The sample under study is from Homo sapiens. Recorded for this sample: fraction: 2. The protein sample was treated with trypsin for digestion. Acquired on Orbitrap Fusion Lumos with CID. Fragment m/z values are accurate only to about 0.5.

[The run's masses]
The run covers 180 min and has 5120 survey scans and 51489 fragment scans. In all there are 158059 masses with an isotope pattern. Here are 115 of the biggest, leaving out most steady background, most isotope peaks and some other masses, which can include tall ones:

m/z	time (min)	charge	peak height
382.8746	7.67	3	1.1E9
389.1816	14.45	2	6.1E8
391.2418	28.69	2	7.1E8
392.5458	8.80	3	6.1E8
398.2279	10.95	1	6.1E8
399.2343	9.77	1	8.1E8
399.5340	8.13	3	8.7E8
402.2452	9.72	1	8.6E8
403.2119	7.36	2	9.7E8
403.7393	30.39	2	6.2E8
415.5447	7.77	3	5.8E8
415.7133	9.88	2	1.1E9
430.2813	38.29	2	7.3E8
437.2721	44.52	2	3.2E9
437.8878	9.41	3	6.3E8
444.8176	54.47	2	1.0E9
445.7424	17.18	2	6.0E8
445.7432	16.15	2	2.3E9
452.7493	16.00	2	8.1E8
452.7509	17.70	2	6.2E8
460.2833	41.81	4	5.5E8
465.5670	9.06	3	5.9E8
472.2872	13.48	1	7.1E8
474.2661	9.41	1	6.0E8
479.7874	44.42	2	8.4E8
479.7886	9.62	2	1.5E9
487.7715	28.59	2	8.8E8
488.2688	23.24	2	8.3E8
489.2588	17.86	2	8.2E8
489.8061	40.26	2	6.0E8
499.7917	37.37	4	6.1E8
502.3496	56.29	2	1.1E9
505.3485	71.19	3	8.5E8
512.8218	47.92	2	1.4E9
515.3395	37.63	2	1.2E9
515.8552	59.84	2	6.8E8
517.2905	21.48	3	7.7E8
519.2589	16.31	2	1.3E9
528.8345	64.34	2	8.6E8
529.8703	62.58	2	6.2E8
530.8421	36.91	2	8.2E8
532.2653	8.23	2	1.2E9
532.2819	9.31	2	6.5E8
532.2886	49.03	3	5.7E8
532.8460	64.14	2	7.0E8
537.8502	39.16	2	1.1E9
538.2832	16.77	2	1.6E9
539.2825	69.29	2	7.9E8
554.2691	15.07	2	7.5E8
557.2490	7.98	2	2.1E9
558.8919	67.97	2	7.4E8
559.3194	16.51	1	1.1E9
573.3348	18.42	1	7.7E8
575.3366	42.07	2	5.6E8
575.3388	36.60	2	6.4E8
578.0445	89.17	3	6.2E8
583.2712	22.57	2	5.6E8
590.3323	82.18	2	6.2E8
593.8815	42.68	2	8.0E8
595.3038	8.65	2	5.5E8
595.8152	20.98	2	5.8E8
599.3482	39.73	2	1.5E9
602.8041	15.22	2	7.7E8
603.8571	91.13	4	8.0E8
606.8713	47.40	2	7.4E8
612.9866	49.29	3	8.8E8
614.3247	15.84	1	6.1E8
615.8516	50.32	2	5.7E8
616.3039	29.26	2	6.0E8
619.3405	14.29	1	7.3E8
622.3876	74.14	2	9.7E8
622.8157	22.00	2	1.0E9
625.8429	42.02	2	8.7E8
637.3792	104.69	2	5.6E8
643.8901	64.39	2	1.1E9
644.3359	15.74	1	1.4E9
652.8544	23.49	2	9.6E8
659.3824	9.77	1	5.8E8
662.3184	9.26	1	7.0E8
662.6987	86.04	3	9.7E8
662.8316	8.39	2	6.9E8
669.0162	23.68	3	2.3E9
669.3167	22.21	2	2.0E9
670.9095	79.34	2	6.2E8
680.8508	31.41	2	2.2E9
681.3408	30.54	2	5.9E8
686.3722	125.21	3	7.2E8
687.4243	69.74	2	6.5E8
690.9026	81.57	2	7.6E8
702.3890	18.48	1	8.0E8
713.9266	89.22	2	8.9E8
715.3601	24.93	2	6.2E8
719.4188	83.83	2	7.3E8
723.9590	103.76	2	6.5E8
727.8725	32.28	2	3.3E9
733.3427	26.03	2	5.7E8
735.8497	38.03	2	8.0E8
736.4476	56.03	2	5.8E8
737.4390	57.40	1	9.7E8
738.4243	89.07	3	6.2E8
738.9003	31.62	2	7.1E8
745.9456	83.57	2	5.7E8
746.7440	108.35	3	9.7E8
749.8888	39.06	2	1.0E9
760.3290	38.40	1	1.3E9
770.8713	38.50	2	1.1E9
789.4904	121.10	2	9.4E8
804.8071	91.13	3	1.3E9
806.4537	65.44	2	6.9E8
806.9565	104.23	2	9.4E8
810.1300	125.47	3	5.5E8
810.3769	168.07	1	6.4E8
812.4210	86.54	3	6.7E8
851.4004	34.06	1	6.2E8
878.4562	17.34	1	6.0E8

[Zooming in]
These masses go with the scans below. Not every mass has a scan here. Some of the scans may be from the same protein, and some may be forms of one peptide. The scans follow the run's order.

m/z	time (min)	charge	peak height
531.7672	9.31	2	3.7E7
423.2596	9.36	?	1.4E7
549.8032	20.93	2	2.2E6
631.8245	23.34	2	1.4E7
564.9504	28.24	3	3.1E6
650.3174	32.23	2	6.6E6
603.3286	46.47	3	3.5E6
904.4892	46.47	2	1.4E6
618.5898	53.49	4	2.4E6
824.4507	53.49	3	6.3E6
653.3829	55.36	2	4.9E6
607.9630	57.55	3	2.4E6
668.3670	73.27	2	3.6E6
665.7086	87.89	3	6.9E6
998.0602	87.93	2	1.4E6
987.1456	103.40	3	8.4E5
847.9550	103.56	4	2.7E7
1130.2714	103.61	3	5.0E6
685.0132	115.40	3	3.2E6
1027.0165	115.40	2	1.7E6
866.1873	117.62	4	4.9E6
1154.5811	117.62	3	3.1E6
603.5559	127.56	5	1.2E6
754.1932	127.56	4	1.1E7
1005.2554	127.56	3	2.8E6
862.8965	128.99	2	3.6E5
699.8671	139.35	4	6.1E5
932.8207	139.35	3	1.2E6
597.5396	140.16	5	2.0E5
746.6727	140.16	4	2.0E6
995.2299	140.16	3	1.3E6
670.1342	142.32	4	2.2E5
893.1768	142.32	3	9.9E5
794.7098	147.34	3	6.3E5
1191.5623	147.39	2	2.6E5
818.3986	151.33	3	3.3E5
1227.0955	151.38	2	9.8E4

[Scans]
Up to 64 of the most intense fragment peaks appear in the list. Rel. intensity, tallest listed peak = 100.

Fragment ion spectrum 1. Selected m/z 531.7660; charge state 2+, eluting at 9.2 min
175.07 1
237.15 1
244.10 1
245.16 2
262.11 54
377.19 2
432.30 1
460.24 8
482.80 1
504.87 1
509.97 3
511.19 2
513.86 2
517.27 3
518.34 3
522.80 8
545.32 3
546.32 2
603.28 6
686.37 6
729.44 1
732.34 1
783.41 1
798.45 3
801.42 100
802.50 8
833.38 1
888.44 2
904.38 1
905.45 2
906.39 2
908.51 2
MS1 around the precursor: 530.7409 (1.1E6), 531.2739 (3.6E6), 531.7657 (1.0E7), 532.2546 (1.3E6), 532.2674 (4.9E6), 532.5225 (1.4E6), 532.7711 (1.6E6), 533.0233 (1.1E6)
Assigned peaks: y2 +SR = 262.11; y3 +D = 377.19; y5 +PE = 603.28; b2 +(+229.16)-TE = 460.24; b4 +PE = 686.37; b5 +D = 801.42; b6 +S = 888.44; b5-H2O = 783.41; a2 = 432.30; precursor-H2O++ = 522.80; b5 iso1 = 802.50
Candidates, best first:
1) (+229.16)-TEPEDSR (fairly high, 95%)

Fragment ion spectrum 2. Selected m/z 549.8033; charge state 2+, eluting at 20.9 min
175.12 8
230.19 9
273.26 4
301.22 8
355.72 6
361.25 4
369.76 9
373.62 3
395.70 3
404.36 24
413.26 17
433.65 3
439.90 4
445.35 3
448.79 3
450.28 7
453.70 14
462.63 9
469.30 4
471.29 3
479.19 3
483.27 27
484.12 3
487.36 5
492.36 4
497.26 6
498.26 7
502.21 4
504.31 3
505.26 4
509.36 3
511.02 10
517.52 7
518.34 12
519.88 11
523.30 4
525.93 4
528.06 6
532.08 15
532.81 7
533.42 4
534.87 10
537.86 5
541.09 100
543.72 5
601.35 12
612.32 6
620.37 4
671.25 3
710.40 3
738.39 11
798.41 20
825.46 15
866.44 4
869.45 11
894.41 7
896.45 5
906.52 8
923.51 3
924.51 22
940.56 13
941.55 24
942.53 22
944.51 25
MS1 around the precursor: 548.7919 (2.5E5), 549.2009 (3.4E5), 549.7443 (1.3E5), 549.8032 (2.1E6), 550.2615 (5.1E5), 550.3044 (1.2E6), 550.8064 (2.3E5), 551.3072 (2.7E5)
Assigned peaks: y1 +R = 175.12; y3 +SV = 361.25; y4 +H = 498.26; y5 +N = 612.32; y6 +W = 798.41; b1 +(+229.16)-A = 301.22; b2 +W = 487.36; b3 +N = 601.35; b4 +H = 738.39; b4++ = 369.76; b5 +S = 825.46; b5++ = 413.26; b6 +V = 924.51; b2-H2O = 469.30; b6-H2O = 906.52; a1 = 273.26; a4 = 710.40; precursor-H2O++ = 541.09
Candidates, best first:
1) (+229.16)-AWNHSVR (high, 99%)

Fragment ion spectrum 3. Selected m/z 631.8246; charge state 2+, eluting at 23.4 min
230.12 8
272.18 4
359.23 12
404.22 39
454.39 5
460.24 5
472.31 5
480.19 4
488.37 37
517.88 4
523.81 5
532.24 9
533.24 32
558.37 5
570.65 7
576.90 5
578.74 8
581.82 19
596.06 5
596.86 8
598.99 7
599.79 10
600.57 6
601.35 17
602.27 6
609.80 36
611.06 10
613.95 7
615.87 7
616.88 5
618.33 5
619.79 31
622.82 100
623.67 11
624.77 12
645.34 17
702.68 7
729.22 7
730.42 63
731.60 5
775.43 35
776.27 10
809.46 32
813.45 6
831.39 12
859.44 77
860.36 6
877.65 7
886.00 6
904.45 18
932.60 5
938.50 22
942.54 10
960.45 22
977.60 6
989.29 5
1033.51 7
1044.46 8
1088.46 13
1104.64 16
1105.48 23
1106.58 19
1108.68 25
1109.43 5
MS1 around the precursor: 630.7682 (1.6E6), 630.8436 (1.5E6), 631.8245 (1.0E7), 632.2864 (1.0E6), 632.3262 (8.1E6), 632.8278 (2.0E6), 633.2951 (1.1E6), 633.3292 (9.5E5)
Assigned peaks: y3 +TQR = 404.22; y4 +E = 533.24; y6 +LE = 775.43; y7 +E = 904.45; b1 +(+229.16)-E = 359.23; b2 +E = 488.37; b3 +L = 601.35; b4 +E = 730.42; b5 +E = 859.44; b6 +T = 960.45; b7 +Q = 1088.46; y5-NH3 = 645.34; b6-H2O = 942.54; a2 = 460.24; a5 = 831.39; precursor-H2O++ = 622.82; b3 iso1 = 602.27; b4 iso1 = 731.60; y6 iso1 = 776.27; b5 iso1 = 860.36
Candidates, best first:
1) (+229.16)-EELEETQR (high, 99%)

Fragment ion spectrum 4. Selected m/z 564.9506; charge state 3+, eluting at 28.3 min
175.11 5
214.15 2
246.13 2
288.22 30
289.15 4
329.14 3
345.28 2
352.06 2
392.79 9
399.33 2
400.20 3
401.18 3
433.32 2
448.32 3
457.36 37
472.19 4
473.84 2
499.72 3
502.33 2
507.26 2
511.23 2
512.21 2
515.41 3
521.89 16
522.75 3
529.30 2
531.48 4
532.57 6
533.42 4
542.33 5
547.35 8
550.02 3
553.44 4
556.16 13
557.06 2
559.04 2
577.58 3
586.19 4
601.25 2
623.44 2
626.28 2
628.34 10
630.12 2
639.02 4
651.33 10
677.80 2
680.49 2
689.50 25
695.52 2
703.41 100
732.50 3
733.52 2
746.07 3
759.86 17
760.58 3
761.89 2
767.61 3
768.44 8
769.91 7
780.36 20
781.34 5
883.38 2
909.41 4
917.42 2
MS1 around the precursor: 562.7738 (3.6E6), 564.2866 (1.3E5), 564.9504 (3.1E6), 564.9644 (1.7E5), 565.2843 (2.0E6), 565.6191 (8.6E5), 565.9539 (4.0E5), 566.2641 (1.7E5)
Assigned peaks: y1 +R = 175.11; y2 +I = 288.22; y5 +PNE = 628.34; y6++ +R = 392.79; y7++ +E = 457.36; y8++ +E = 521.89; b3 +(+229.16)-YEE = 651.33; b4 +E = 780.36; b5 +E = 909.41; b9++ = 703.41; b10++ +I = 759.86; y3-NH3 = 400.20; b4 iso1 = 781.34
Candidates, best first:
1) (+229.16)-YEEEERPNEIR (high, 99%)

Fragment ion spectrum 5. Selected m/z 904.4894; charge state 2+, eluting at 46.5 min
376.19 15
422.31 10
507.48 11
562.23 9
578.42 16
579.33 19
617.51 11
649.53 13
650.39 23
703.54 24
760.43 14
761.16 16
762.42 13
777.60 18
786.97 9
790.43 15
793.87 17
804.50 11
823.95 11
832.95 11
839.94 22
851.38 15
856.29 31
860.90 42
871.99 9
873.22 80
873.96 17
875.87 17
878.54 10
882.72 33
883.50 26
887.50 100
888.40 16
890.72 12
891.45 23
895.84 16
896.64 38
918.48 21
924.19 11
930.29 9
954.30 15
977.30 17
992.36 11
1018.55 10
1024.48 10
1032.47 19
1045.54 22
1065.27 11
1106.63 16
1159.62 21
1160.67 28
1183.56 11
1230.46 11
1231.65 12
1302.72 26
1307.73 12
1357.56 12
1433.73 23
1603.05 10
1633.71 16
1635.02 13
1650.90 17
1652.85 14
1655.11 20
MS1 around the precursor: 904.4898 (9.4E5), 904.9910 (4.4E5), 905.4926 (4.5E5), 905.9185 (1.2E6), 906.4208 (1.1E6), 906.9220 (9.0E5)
Assigned peaks: y1 +K(+229.16) = 376.19; y2 +M = 507.48; y3 +A = 578.42; y4 +A = 649.53; y5 +Q = 777.60; y6 +I = 890.72; y7 +Q = 1018.55; b5 = 703.54; b6 +S = 790.43; b7 +Q = 918.48; b9 +IQ = 1159.62; y5-NH3 = 760.43; precursor-H2O++ = 895.84
Candidates, best first:
1) (+229.16)-TGNNSSQIQAAMK(+229.16) (high, 99%)

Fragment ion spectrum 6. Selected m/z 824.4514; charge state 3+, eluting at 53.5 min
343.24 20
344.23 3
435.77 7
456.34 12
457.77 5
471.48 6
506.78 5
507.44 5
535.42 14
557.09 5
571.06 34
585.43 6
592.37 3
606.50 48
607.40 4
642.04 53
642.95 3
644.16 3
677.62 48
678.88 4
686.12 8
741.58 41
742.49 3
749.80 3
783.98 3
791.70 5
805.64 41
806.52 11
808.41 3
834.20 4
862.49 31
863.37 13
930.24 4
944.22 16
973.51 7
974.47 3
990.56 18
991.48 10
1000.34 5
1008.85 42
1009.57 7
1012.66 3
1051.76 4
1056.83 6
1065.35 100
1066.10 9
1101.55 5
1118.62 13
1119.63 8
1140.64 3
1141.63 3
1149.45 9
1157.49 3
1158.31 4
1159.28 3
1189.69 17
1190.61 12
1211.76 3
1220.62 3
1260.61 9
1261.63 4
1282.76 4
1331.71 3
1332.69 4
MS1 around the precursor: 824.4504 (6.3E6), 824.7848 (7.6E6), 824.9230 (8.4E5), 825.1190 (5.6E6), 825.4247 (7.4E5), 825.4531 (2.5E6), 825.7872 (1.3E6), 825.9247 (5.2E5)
Assigned peaks: y3 +PAR = 343.24; y4 +I = 456.34; y5 +E = 585.43; y8 +GGY = 862.49; y9 +Q = 990.56; y10 +Q = 1118.62; y11 +A = 1189.69; y12 +A = 1260.61; y13 +A = 1331.71; b5++ = 471.48; b6 +A = 1012.66; b7++ +G = 535.42; b8++ +A = 571.06; b9 +A = 1211.76; b9++ = 606.50; b10 +A = 1282.76; b10++ = 642.04; b11++ +A = 677.62; b13++ +QQ = 805.64; b14++ +G = 834.20; b16++ +GY = 944.22; b17++ +E = 1008.85; b18++ +I = 1065.35; b20++ +PA = 1149.45; y9-NH3 = 973.51; y10-NH3 = 1101.55; b7-H2O = 1051.76; b3 or b12++ = 741.58; y8 iso1 = 863.37; y9-NH3 iso1 = 974.47; y9 iso1 = 991.48; y10 iso1 = 1119.63; y11 iso1 = 1190.61; y12 iso1 = 1261.63
Candidates, best first:
1) (+229.16)-K(+229.16)GPEAAGAAAAQQGGYEIPAR (high, 99%)

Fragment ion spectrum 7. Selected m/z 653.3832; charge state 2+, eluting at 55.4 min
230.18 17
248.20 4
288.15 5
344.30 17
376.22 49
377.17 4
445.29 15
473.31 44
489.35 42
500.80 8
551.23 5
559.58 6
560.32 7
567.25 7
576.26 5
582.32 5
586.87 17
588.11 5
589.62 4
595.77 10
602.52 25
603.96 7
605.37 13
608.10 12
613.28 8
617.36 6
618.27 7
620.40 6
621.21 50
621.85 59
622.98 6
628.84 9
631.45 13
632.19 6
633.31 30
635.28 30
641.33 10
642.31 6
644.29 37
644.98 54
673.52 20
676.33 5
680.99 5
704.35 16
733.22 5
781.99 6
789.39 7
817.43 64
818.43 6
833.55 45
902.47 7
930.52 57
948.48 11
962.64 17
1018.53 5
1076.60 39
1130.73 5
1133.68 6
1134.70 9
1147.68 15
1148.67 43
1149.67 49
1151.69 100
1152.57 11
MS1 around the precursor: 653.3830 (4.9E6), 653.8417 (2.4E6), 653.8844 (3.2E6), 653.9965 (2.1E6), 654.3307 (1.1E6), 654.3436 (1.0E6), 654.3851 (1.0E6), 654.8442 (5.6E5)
Assigned peaks: y1 +K(+229.16) = 376.22; y2 +L = 489.35; y3 +L = 602.52; y4 +A = 673.52; y5 +C(+57.02) = 833.55; y6 +E = 962.64; b1 +(+229.16)-N = 344.30; b2 +E = 473.31; b3 +C(+57.02) = 633.31; b4 +A = 704.35; b5 +L = 817.43; b6 +L = 930.52; a2 = 445.29; a3 = 605.37; a4 = 676.33; precursor-H2O++ = 644.29; y1 iso1 = 377.17; b5 iso1 = 818.43
Candidates, best first:
1) (+229.16)-NEC(+57.02)ALLK(+229.16) (high, 99%)

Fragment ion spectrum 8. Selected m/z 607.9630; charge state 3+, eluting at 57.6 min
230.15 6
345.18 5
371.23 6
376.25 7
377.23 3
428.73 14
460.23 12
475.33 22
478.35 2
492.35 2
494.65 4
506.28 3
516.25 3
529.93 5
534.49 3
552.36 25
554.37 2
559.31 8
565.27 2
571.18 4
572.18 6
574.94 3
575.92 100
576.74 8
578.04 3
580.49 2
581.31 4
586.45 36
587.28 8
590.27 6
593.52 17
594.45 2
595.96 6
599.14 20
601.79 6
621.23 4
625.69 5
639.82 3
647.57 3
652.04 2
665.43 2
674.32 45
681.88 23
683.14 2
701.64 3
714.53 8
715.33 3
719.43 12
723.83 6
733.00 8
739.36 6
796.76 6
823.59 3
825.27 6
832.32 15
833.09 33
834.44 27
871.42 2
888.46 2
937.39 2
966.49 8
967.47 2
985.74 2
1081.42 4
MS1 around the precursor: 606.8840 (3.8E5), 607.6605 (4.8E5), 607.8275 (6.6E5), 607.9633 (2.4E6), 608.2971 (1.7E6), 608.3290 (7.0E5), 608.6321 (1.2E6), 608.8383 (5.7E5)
Assigned peaks: none made
Candidates, best first: not identified

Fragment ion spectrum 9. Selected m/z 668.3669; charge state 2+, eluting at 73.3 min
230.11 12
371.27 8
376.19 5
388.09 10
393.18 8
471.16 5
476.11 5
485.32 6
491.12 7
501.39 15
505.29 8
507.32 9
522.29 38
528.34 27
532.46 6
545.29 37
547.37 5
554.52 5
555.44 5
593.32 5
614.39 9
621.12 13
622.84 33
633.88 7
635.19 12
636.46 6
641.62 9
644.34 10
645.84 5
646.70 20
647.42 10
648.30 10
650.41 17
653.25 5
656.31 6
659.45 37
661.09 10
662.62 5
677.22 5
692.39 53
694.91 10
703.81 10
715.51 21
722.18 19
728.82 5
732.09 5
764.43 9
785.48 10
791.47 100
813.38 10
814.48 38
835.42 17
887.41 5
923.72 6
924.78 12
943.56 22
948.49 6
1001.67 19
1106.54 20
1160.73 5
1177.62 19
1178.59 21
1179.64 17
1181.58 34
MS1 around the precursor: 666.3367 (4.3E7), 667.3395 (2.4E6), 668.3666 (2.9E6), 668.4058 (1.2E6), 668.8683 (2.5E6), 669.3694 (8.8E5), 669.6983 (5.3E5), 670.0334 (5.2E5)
Assigned peaks: y4 = 545.29; y5 +V = 644.34; y6 +A = 715.51; y7 +V = 814.48; y8 +E = 943.56; b1 +(+229.16)-Y = 393.18; b2 +E = 522.29; b4 +VA = 692.39; b5 +V = 791.47; b7 +PL = 1001.67; y4-NH3 = 528.34; b2-NH3 = 505.29; a3 = 593.32; precursor-H2O++ = 659.45
Candidates, best first:
1) (+229.16)-YEVAVPLC(+57.02)R (high, 99%)

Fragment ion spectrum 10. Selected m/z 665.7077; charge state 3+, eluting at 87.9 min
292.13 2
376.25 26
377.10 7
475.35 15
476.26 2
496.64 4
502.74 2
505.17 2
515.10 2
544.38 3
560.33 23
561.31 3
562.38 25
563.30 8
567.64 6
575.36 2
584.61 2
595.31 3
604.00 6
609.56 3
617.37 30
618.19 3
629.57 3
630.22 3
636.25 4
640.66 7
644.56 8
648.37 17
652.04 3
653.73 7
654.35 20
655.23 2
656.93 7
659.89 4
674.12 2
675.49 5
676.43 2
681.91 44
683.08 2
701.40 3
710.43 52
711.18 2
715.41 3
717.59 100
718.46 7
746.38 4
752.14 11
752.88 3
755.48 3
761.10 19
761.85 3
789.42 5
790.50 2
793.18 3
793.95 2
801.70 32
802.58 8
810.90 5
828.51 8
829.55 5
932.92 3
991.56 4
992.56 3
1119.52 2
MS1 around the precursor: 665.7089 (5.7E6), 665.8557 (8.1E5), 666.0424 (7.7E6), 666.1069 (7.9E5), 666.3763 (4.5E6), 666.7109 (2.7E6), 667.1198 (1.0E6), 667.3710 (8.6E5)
Assigned peaks: y1 +K(+229.16) = 376.25; y2 +V = 475.35; y3 +S = 562.38; y4 +L = 675.49; y5 +N = 789.42; y7++ +QS = 502.74; b4 = 715.41; b5 +I = 828.51; b6 +Y = 991.56; b7 +Q = 1119.52; b7++ = 560.33; b8++ +S = 604.00; b10++ +NL = 717.59; b11++ +S = 761.10; y3-H2O = 544.38; b11-H2O++ = 752.14; b12-H2O++ = 801.70; y1 iso1 = 377.10; y2 iso1 = 476.26; y3 iso1 = 563.30; y4 iso1 = 676.43; y5 iso1 = 790.50; b5 iso1 = 829.55
Candidates, best first:
1) (+229.16)-DEIQIYQSNLSVK(+229.16) (high, 99%)

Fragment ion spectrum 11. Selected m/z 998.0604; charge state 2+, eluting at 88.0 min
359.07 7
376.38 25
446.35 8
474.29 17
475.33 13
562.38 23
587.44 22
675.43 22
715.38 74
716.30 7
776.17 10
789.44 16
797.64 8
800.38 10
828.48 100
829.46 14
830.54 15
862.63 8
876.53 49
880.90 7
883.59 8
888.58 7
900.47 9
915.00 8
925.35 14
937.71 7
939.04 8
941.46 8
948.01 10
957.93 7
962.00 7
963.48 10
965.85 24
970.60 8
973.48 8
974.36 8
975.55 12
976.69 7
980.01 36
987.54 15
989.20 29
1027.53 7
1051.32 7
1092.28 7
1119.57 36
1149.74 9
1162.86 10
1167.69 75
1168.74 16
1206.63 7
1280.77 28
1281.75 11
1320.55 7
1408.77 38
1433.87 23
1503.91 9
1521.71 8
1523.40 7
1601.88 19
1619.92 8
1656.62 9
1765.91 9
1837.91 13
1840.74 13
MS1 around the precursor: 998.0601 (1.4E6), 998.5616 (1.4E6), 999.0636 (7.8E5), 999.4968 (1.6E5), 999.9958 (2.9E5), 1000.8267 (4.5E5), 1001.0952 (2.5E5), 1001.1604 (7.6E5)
The same neutral mass as scan 10, in a different charge state and at about the same time. Recurring here: scan 10's b4, b5, b7, y1, y2, y3, y4 and y5.
Assigned peaks: y1 +K(+229.16) = 376.38; y2 +V = 475.33; y3 +S = 562.38; y4 +L = 675.43; y5 +N = 789.44; y6 +S = 876.53; y8 +YQ = 1167.69; y9 +I = 1280.77; y10 +Q = 1408.77; b2 +(+229.16)-DE = 474.29; b3 +I = 587.44; b4 +Q = 715.38; b5 +I = 828.48; b7 +YQ = 1119.57; b8 +S = 1206.63; b9 +N = 1320.55; b10 +L = 1433.87; b12 +SV = 1619.92; y7-NH3 = 987.54; y8-H2O = 1149.74; y11-H2O = 1503.91; b6-H2O = 973.48; b12-H2O = 1601.88; a2 = 446.35; a5 = 800.38; precursor-H2O++ = 989.20; b4 iso1 = 716.30; b5 iso1 = 829.46; y8 iso1 = 1168.74; y9 iso1 = 1281.75
Candidates, best first:
1) (+229.16)-DEIQIYQSNLSVK(+229.16) (high, 99%)

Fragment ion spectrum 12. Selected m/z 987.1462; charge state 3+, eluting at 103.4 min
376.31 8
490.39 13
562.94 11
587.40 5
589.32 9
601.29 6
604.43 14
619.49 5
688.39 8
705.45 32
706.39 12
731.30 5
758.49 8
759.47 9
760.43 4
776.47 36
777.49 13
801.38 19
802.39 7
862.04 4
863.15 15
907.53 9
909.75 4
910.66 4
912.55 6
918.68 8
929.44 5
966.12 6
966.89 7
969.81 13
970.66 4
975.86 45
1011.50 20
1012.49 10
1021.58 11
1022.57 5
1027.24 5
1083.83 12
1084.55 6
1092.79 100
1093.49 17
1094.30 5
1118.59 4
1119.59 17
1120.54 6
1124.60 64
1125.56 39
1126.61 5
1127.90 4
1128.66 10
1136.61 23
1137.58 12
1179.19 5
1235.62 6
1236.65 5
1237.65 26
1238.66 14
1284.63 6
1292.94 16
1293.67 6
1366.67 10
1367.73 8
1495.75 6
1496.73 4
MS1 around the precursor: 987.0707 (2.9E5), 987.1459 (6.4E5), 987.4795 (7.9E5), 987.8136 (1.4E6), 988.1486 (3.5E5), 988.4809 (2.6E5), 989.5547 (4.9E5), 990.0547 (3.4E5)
Assigned peaks: y1 +K(+229.16) = 376.31; y2 +N = 490.39; y3 +N = 604.43; y4 +T = 705.45; y5 +A = 776.47; y6 +M = 907.53; y7 +N = 1021.58; y8 +D = 1136.61; y13++ = 862.04; y14++ +L = 918.68; b3 +(+229.16)-DDE = 589.32; b5 +PD = 801.38; b7 +PL = 1011.50; b8 +I = 1124.60; b8++ = 562.94; b9 +L = 1237.65; b10 +E = 1366.67; b11 +E = 1495.75; b13++ +ND = 863.15; b14++ +V = 912.55; b15++ +D = 969.81; b16++ +N = 1027.24; b17++ +M = 1092.79; b21++ = 1292.94; y3-NH3 = 587.40; y4-NH3 = 688.39; y5-H2O = 758.49; y5-NH3 = 759.47; y8-H2O = 1118.59; y15-H2O++ = 966.12; y4 iso1 = 706.39; y5-NH3 iso1 = 760.43; y5 iso1 = 777.49; b5 iso1 = 802.39; b7 iso1 = 1012.49; b8 iso1 = 1125.56; b9 iso1 = 1238.66; b10 iso1 = 1367.73; b11 iso1 = 1496.73
Candidates, best first:
1) (+229.16)-DDEPDPLILEENDVDNMATNNK(+229.16) (high, 99%)

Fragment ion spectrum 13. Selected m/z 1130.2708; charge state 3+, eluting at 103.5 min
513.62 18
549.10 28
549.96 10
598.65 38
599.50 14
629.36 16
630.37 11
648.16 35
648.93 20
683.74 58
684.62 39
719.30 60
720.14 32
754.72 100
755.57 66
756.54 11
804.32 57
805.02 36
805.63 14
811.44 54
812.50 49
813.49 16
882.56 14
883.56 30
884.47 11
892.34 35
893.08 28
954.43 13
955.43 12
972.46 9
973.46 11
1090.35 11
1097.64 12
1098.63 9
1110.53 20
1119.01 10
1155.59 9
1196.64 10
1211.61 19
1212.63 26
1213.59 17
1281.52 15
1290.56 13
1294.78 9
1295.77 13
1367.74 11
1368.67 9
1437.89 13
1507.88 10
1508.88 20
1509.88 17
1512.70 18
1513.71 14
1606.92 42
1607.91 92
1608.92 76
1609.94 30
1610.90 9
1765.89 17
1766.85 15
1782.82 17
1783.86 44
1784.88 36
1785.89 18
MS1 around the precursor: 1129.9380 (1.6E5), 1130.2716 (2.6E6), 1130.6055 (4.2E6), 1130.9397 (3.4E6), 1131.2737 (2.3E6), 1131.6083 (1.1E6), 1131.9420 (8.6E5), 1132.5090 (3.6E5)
Assigned peaks: y9 = 811.44; y10 +A = 882.56; y15 = 1211.61; y17 +GV = 1367.74; y22 = 1782.82; y22++ = 892.34; b4 = 629.36; b7 +PVE = 954.43; b8++ +A = 513.62; b10++ +AV = 598.65; b11 +V = 1294.78; b11++ = 648.16; b12++ +A = 683.74; b14 +AA = 1507.88; b15 +V = 1606.92; b15++ = 804.32; b36++ = 1607.91; y22-NH3 = 1765.89; b14++ or y8 = 754.72; y13 or y27++ = 1097.64; y17 iso1 = 1368.67; y22-NH3 iso1 = 1766.85
Candidates, best first:
1) (+42.01)-AASK(+229.16)PVEAAVVAAAVPSSGSGVGGGGTAGPGTGGLPR (high, 99%)

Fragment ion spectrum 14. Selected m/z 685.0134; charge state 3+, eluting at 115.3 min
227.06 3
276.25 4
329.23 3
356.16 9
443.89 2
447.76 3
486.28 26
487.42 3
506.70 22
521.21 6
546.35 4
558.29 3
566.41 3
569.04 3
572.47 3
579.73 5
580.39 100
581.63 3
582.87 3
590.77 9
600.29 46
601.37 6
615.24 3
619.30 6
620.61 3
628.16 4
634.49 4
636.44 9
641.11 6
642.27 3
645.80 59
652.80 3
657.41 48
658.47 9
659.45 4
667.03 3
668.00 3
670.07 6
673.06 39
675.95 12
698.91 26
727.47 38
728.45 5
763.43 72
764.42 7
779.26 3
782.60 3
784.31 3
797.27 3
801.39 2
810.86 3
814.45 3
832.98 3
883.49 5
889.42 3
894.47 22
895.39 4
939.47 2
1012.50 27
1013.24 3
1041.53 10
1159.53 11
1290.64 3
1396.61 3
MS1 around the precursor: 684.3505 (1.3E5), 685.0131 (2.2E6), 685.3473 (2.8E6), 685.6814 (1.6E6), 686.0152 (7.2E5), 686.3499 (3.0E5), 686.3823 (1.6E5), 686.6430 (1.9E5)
Assigned peaks: y2 +TR = 276.25; y4 +PL = 486.28; y5 +N = 600.29; y6 +Y = 763.43; y7 +M = 894.47; y7++ = 447.76; y8 +F = 1041.53; y8++ = 521.21; y11 +PEE = 1396.61; y11++ = 698.91; b1 +(+229.16)-V = 329.23; b3 +ND = 558.29; b4 +V = 657.41; b6 +PE = 883.49; b7 +E = 1012.50; b7++ = 506.70; b8 +F = 1159.53; b8++ = 580.39; b9 +M = 1290.64; b9++ = 645.80; b10++ +Y = 727.47; b11++ +N = 784.31; b12++ +P = 832.98; b13++ +L = 889.42; y4 iso1 = 487.42; y5 iso1 = 601.37; b4 iso1 = 658.47; y6 iso1 = 764.42; y7 iso1 = 895.39
Candidates, best first:
1) (+229.16)-VNDVPEEFMYNPLTR (high, 99%)

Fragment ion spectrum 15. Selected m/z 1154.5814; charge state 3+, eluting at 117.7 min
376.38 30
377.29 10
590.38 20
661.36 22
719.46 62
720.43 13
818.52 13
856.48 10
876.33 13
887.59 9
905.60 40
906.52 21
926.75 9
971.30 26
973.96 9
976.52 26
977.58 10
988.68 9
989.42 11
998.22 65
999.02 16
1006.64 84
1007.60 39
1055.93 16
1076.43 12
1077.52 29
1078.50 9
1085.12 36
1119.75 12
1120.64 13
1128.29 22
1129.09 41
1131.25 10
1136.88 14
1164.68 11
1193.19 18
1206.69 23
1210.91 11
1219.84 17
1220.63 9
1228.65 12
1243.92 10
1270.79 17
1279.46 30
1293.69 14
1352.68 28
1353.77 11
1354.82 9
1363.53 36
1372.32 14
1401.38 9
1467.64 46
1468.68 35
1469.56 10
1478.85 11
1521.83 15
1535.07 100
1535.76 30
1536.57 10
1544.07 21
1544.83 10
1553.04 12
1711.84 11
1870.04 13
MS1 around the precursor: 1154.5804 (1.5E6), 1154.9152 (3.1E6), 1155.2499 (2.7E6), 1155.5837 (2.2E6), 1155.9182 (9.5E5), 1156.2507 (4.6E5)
Assigned peaks: y1 +K(+229.16) = 376.38; y3 +TL = 590.38; y4 +E = 719.46; y5 +V = 818.52; y6 +S = 905.60; y7 +T = 1006.64; y8 +I = 1119.75; y9 +S = 1206.69; y10 +S = 1293.69; y12 +NN = 1521.83; y15++ +SAA = 876.33; y17++ +PF = 998.22; y18++ +D = 1055.93; y21++ +SST = 1193.19; y22++ +T = 1243.92; y25++ +PFA = 1401.38; y28++ +STD = 1553.04; b4 = 661.36; b7 +PFA = 976.52; b8 +T = 1077.52; b9 +S = 1164.68; b12 +STD = 1467.64; b14 +PF = 1711.84; b14++ = 856.48; b16 +SA = 1870.04; b17++ +A = 971.30; b19++ +NN = 1085.12; b22++ +SSI = 1228.65; b25++ +TSV = 1372.32; y6-H2O = 887.59; y7-H2O = 988.68; b22-H2O++ = 1219.84; b28-H2O++ = 1535.07; y23++ or b23++ = 1279.46; b11 or y24++ = 1352.68; b28++ or y28-H2O++ = 1544.07; y1 iso1 = 377.29; y4 iso1 = 720.43; y6 iso1 = 906.52; b7 iso1 = 977.58; y7 iso1 = 1007.60; b8 iso1 = 1078.50; b12 iso1 = 1468.68
Candidates, best first:
1) (+229.16)-QSTDPFATSSTDPFSAANNSSITSVETLK(+229.16) (high, 99%)

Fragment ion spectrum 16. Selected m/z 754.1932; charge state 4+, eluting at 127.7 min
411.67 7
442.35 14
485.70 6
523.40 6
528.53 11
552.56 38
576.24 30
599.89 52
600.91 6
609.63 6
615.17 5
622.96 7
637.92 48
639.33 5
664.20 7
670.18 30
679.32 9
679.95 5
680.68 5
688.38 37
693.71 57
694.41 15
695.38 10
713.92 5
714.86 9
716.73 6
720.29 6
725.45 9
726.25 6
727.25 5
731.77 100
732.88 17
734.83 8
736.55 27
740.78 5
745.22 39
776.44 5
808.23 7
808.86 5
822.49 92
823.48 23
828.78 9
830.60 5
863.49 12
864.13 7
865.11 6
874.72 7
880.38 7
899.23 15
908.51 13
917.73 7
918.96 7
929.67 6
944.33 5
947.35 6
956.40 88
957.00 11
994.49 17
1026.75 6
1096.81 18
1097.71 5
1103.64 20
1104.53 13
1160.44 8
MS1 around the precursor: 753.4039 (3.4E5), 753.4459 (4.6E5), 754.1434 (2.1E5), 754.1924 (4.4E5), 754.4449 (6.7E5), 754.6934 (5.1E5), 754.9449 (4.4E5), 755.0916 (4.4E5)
Assigned peaks: y2 +FK(+229.16) = 523.40; y4 +SD = 725.45; y5 +P = 822.49; y8 +PAL = 1103.64; y8++ = 552.56; y11++ +AAN = 680.68; b14++ = 899.23; b15++ +N = 956.40; b18++ +PAL = 1096.81; b13++ or y15-H2O++ = 863.49; y5 iso1 = 823.48; y8 iso1 = 1104.53
Candidates, best first:
1) (+229.16)-K(+229.16)LPGTTLTALEAAANPALPSDFK(+229.16) (fairly high, 90%)

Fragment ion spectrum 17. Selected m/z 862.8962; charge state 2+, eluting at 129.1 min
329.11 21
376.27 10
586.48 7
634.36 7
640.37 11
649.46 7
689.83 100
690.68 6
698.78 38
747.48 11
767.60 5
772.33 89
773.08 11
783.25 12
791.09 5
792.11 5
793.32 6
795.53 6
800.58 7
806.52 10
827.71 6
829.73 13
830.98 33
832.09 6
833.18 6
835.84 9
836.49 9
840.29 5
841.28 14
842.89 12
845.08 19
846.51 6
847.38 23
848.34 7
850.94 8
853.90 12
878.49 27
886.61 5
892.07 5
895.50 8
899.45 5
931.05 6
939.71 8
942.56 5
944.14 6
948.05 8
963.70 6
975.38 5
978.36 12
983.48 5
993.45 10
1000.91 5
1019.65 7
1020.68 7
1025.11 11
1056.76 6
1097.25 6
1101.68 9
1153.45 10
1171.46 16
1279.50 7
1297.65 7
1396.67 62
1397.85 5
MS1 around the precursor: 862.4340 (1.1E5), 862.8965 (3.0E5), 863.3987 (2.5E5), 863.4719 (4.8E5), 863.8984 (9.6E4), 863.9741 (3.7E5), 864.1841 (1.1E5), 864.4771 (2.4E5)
Assigned peaks: y2 +FY = 329.11; y7 = 847.38; y8 +M = 978.36; b4 = 634.36; b5 +L = 747.48; b6 +M = 878.49; b7 +D = 993.45; b8 +C(+57.02) = 1153.45; b10 +GS = 1297.65; b11 +V = 1396.67; b10-H2O = 1279.50; precursor-H2O++ = 853.90; y7 iso1 = 848.34; b11 iso1 = 1397.85
Candidates, best first:
1) (+229.16)-EGAFLMDC(+57.02)GSVFY (high, 99%)

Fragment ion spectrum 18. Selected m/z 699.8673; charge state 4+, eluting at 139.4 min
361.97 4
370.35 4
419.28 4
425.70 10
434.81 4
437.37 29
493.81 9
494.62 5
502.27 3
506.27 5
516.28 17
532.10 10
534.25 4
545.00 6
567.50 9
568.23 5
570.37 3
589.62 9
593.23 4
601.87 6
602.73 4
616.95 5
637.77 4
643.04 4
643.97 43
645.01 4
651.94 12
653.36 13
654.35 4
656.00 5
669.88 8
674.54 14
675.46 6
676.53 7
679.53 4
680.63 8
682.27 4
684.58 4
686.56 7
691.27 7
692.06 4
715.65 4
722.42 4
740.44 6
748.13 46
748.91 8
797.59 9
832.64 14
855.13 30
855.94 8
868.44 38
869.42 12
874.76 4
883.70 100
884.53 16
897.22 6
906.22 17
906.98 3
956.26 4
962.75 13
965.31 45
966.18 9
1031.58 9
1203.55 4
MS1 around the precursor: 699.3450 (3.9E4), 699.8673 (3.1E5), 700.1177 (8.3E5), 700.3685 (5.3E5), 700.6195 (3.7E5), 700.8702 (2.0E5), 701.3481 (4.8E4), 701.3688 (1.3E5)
Assigned peaks: y3 +PFR = 419.28; y5++ +PK(+229.16) = 437.37; y6++ +I = 493.81; y7++ +F = 567.50; y9++ +DV = 674.54; y10++ +M(+15.99) = 748.13; y11++ +V = 797.59; y11+++ = 532.10; y12++ +D = 855.13; y13++ +G = 883.70; y13+++ = 589.62; y14++ +Y = 965.31; y14+++ = 643.97; b2 +(+229.16)-EF = 506.27; b3 +F = 653.36; b4 +S = 740.44; b5 +Q = 868.44; b6 +Y = 1031.58; b6++ = 516.28; b8 +GD = 1203.55; b9++ +V = 651.94; b12++ +M(+15.99)DV = 832.64; b13++ +F = 906.22; b14++ +I = 962.75; b4-H2O = 722.42; b3 iso1 = 654.35; b5 iso1 = 869.42
Candidates, best first:
1) (+229.16)-EFFSQYGDVM(+15.99)DVFIPK(+229.16)PFR (high, 99%)

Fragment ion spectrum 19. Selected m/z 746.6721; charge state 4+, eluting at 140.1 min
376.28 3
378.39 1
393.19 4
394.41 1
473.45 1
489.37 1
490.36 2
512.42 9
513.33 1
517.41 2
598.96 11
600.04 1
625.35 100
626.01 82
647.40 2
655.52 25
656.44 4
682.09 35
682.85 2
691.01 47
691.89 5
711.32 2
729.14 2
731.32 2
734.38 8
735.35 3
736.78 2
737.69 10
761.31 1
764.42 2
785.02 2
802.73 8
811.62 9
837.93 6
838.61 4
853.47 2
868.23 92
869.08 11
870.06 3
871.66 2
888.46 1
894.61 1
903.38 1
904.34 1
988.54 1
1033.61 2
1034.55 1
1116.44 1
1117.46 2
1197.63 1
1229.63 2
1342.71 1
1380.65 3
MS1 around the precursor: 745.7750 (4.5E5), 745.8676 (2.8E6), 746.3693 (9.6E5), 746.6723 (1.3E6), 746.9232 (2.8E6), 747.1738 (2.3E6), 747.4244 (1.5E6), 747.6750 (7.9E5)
Assigned peaks: y1 +K(+229.16) = 376.28; y7++ = 512.42; y9++ +PE = 625.35; y10++ +L = 682.09; y13++ +ALQ = 837.93; b1 +(+229.16)-Y = 393.19; b4 +PPF = 734.38; b7++ +PSD = 517.41; b8++ +Y = 598.96; b9++ +L = 655.52; b10 +A = 1380.65; b10++ = 691.01; b12++ +LQ = 811.62; b13++ +L = 868.23; b4 iso1 = 735.35
Candidates, best first:
1) (+229.16)-YPPFPSDYLALQLPEPSPLRPK(+229.16) (high, 99%)

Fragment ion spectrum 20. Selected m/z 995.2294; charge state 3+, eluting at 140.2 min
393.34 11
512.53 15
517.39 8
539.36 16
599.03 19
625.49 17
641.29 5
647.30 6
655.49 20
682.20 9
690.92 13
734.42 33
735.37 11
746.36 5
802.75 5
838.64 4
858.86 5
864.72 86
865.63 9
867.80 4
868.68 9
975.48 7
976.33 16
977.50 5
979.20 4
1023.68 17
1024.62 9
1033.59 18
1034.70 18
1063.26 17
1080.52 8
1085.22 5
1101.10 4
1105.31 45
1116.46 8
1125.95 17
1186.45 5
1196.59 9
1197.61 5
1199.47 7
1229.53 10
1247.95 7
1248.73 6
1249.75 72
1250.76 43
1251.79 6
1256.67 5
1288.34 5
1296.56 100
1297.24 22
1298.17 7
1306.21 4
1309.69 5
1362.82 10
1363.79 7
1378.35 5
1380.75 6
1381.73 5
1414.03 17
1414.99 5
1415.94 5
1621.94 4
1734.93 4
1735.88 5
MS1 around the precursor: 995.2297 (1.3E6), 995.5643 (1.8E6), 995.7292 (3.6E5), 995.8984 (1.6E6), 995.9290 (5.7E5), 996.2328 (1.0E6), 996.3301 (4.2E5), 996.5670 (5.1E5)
The same neutral mass as scan 19, in a different charge state and at about the same time. The peaks in common include scan 19's b7++, b8++, b9++, b10, b10++, y7++, y9++ and y10++.
Assigned peaks: y7 = 1023.68; y7++ = 512.53; y9 +PE = 1249.75; y9++ = 625.49; y10 +L = 1362.82; y10++ = 682.20; y15++ = 976.33; y18++ +PSD = 1125.95; y19++ +F = 1199.47; y21++ +PP = 1296.56; y21+++ = 864.72; b1 +(+229.16)-Y = 393.34; b4 +PPF = 734.42; b7++ +PSD = 517.39; b8 +Y = 1196.59; b8++ = 599.03; b9 +L = 1309.69; b9++ = 655.49; b10 +A = 1380.75; b10++ = 690.92; b12 +LQ = 1621.94; b13 +L = 1734.93; b20++ = 1256.67; b7 or y16++ = 1033.59; b4 iso1 = 735.37; y7 iso1 = 1024.62; b8 iso1 = 1197.61; y9 iso1 = 1250.76; y10 iso1 = 1363.79; b10 iso1 = 1381.73; b13 iso1 = 1735.88
Candidates, best first:
1) (+229.16)-YPPFPSDYLALQLPEPSPLRPK(+229.16) (high, 99%)

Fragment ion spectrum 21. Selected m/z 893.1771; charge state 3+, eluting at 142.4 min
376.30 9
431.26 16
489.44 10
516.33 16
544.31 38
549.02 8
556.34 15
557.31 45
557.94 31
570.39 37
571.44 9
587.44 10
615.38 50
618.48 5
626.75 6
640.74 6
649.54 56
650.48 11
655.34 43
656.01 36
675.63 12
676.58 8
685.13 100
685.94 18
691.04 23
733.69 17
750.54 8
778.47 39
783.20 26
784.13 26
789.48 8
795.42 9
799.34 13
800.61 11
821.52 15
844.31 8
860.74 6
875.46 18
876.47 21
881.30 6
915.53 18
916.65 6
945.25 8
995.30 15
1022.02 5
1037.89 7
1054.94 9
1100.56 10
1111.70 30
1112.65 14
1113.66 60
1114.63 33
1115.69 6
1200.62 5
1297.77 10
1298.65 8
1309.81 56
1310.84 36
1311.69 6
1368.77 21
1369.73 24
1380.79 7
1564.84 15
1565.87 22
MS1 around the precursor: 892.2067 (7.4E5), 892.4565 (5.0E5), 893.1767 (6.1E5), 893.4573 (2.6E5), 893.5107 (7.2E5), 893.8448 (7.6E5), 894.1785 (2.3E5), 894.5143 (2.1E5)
Assigned peaks: y1 +K(+229.16) = 376.30; y2 +L = 489.44; y5 +NAD = 789.48; y8 +PNL = 1113.66; y8++ = 557.31; y10 +PV = 1309.81; y10++ = 655.34; y11 +A = 1380.79; y11++ = 691.04; y12++ +W = 784.13; y17++ = 1054.94; b3 +(+229.16)-NIL = 570.39; b6 +PM(+15.99)T = 915.53; b8 +PV = 1111.70; b8++ = 556.34; b9 +W = 1297.77; b10 +A = 1368.77; b10++ = 685.13; b11++ +P = 733.69; b12 +V = 1564.84; b12++ = 783.20; b15++ +PNL = 945.25; b17++ +NA = 1037.89; y3-NH3 = 587.44; b9++ or b4-H2O = 649.54; b3 iso1 = 571.44; b6 iso1 = 916.65; b8 iso1 = 1112.65; y8 iso1 = 1114.63; b9 iso1 = 1298.65; y10 iso1 = 1310.84
Candidates, best first:
1) (+229.16)-NILPM(+15.99)TPVWAPVPNLNADLK(+229.16) (high, 99%)

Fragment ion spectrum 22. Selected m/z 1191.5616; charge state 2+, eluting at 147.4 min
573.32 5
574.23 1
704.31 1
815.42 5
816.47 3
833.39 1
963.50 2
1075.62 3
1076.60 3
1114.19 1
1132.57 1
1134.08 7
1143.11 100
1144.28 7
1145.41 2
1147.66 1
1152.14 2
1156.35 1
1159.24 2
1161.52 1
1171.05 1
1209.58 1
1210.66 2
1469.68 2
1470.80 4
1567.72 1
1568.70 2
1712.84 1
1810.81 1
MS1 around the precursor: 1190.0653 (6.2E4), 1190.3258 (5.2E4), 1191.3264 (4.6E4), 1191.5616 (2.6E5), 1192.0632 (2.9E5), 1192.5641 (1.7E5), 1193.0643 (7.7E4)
Assigned peaks: y7 = 833.39; y9 +LE = 1075.62; y12 +LS(+79.97)D = 1470.80; b3 +(+229.16)-DLD = 573.32; y13-H3PO4 = 1469.68; b9-H3PO4 = 1209.58; b3 iso1 = 574.23
Candidates, best first:
1) (+229.16)-DLDLEPLS(+79.97)DLEEGLEETR (fairly high, 85%)

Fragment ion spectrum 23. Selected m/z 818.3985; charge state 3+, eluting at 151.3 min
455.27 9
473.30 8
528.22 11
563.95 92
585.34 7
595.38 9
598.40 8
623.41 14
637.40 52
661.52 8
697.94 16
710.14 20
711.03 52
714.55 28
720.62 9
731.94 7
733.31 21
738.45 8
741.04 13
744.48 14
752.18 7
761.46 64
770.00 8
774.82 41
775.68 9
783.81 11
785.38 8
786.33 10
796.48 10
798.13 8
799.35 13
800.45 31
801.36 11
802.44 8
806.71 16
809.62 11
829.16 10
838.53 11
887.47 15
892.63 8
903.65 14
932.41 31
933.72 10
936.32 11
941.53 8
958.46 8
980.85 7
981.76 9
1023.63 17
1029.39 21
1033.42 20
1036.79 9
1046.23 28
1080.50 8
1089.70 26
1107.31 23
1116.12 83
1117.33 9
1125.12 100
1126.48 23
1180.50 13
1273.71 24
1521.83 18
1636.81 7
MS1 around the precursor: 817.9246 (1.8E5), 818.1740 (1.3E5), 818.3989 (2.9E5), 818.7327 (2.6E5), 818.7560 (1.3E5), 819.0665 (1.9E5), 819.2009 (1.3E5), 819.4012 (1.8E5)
Assigned peaks: y8 = 932.41; y9 +T = 1033.42; y10 +F = 1180.50; b4 = 714.55; b6 +VQ = 941.53; b8++ +NA = 563.95; b9 +F = 1273.71; b9++ = 637.40; b10++ +F = 711.03; b11 +T = 1521.83; b11++ = 761.46; b12 +D = 1636.81; b16++ = 1046.23; b17++ +S = 1089.70; b18++ +A = 1125.12; y4-H2O = 473.30; y7-H2O = 799.35; b17-H2O++ = 1080.50; b18-H2O++ = 1116.12
Candidates, best first:
1) (+229.16)-ELELVQNAFFTDPNDQSAW (fairly high, 90%)

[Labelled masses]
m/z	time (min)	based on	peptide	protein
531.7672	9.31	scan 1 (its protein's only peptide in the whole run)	(+229.16)-TEPEDSR	NAB1 (rests on one peptide)
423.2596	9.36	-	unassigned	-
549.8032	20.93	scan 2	(+229.16)-AWNHSVR	TERT
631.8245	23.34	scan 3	(+229.16)-EELEETQR	KLC3
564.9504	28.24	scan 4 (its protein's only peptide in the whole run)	(+229.16)-YEEEERPNEIR	CLMP (rests on one peptide)
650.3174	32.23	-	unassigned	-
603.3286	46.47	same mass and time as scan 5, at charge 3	(+229.16)-TGNNSSQIQAAMK(+229.16)	TOMM70
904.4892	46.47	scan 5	(+229.16)-TGNNSSQIQAAMK(+229.16)	TOMM70
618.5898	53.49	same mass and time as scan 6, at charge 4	(+229.16)-K(+229.16)GPEAAGAAAAQQGGYEIPAR	KLC3
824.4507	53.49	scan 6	(+229.16)-K(+229.16)GPEAAGAAAAQQGGYEIPAR	KLC3
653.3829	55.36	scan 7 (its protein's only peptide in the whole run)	(+229.16)-NEC(+57.02)ALLK(+229.16)	FST (rests on one peptide)
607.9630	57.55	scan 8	unassigned	-
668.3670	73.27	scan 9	(+229.16)-YEVAVPLC(+57.02)R	KLC3
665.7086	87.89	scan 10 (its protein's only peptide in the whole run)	(+229.16)-DEIQIYQSNLSVK(+229.16)	SCRN3 (rests on one peptide)
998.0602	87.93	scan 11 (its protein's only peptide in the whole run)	(+229.16)-DEIQIYQSNLSVK(+229.16)	SCRN3 (rests on one peptide)
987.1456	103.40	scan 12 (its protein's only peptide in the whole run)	(+229.16)-DDEPDPLILEENDVDNMATNNK(+229.16)	TOPBP1 (rests on one peptide)
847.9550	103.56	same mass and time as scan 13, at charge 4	(+42.01)-AASK(+229.16)PVEAAVVAAAVPSSGSGVGGGGTAGPGTGGLPR	TOMM70
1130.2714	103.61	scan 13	(+42.01)-AASK(+229.16)PVEAAVVAAAVPSSGSGVGGGGTAGPGTGGLPR	TOMM70
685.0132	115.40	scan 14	(+229.16)-VNDVPEEFMYNPLTR	SEC24B
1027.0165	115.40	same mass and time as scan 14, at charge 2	(+229.16)-VNDVPEEFMYNPLTR	SEC24B
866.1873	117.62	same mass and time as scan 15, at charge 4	(+229.16)-QSTDPFATSSTDPFSAANNSSITSVETLK(+229.16)	EPS15
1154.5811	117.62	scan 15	(+229.16)-QSTDPFATSSTDPFSAANNSSITSVETLK(+229.16)	EPS15
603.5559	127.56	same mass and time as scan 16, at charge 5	(+229.16)-K(+229.16)LPGTTLTALEAAANPALPSDFK(+229.16)	TERT
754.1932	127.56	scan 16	(+229.16)-K(+229.16)LPGTTLTALEAAANPALPSDFK(+229.16)	TERT
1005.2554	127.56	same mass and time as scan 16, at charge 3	(+229.16)-K(+229.16)LPGTTLTALEAAANPALPSDFK(+229.16)	TERT
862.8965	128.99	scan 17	(+229.16)-EGAFLMDC(+57.02)GSVFY	SEC24B
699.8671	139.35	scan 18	(+229.16)-EFFSQYGDVM(+15.99)DVFIPK(+229.16)PFR	TARDBP
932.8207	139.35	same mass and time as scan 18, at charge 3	(+229.16)-EFFSQYGDVM(+15.99)DVFIPK(+229.16)PFR	TARDBP
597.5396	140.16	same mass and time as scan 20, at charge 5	(+229.16)-YPPFPSDYLALQLPEPSPLRPK(+229.16)	INO80E
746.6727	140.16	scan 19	(+229.16)-YPPFPSDYLALQLPEPSPLRPK(+229.16)	INO80E
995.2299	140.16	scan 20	(+229.16)-YPPFPSDYLALQLPEPSPLRPK(+229.16)	INO80E
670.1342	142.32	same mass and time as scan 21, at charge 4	(+229.16)-NILPM(+15.99)TPVWAPVPNLNADLK(+229.16)	SEC24B
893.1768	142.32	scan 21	(+229.16)-NILPM(+15.99)TPVWAPVPNLNADLK(+229.16)	SEC24B
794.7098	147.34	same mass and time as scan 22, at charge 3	(+229.16)-DLDLEPLS(+79.97)DLEEGLEETR	KDM5A
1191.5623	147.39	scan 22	(+229.16)-DLDLEPLS(+79.97)DLEEGLEETR	KDM5A
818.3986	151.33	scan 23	(+229.16)-ELELVQNAFFTDPNDQSAW	RABGGTA
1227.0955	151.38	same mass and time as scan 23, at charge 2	(+229.16)-ELELVQNAFFTDPNDQSAW	RABGGTA

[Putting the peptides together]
- Scans 2 and 16: 2 peptides of Telomerase reverse transcriptase (TERT, O14746). These scans cover residues 202-208 and 1106-1128 of its 1132 residues.
- Scans 3, 6 and 9: 3 peptides of Kinesin light chain 3 (KLC3, Q6P597). These scans cover residues 121-128, 186-206 and 223-231 of its 504 residues.
- Scans 5 and 13: 2 peptides of Mitochondrial import receptor subunit TOM70 (TOMM70, O94826). These scans cover residues 2-38 and 451-463 of its 608 residues.
- Scans 14, 17 and 21: 3 peptides of Protein transport protein Sec24B (SEC24B, O95487). These scans cover residues 532-551, 632-646 and 1156-1168 of its 1268 residues.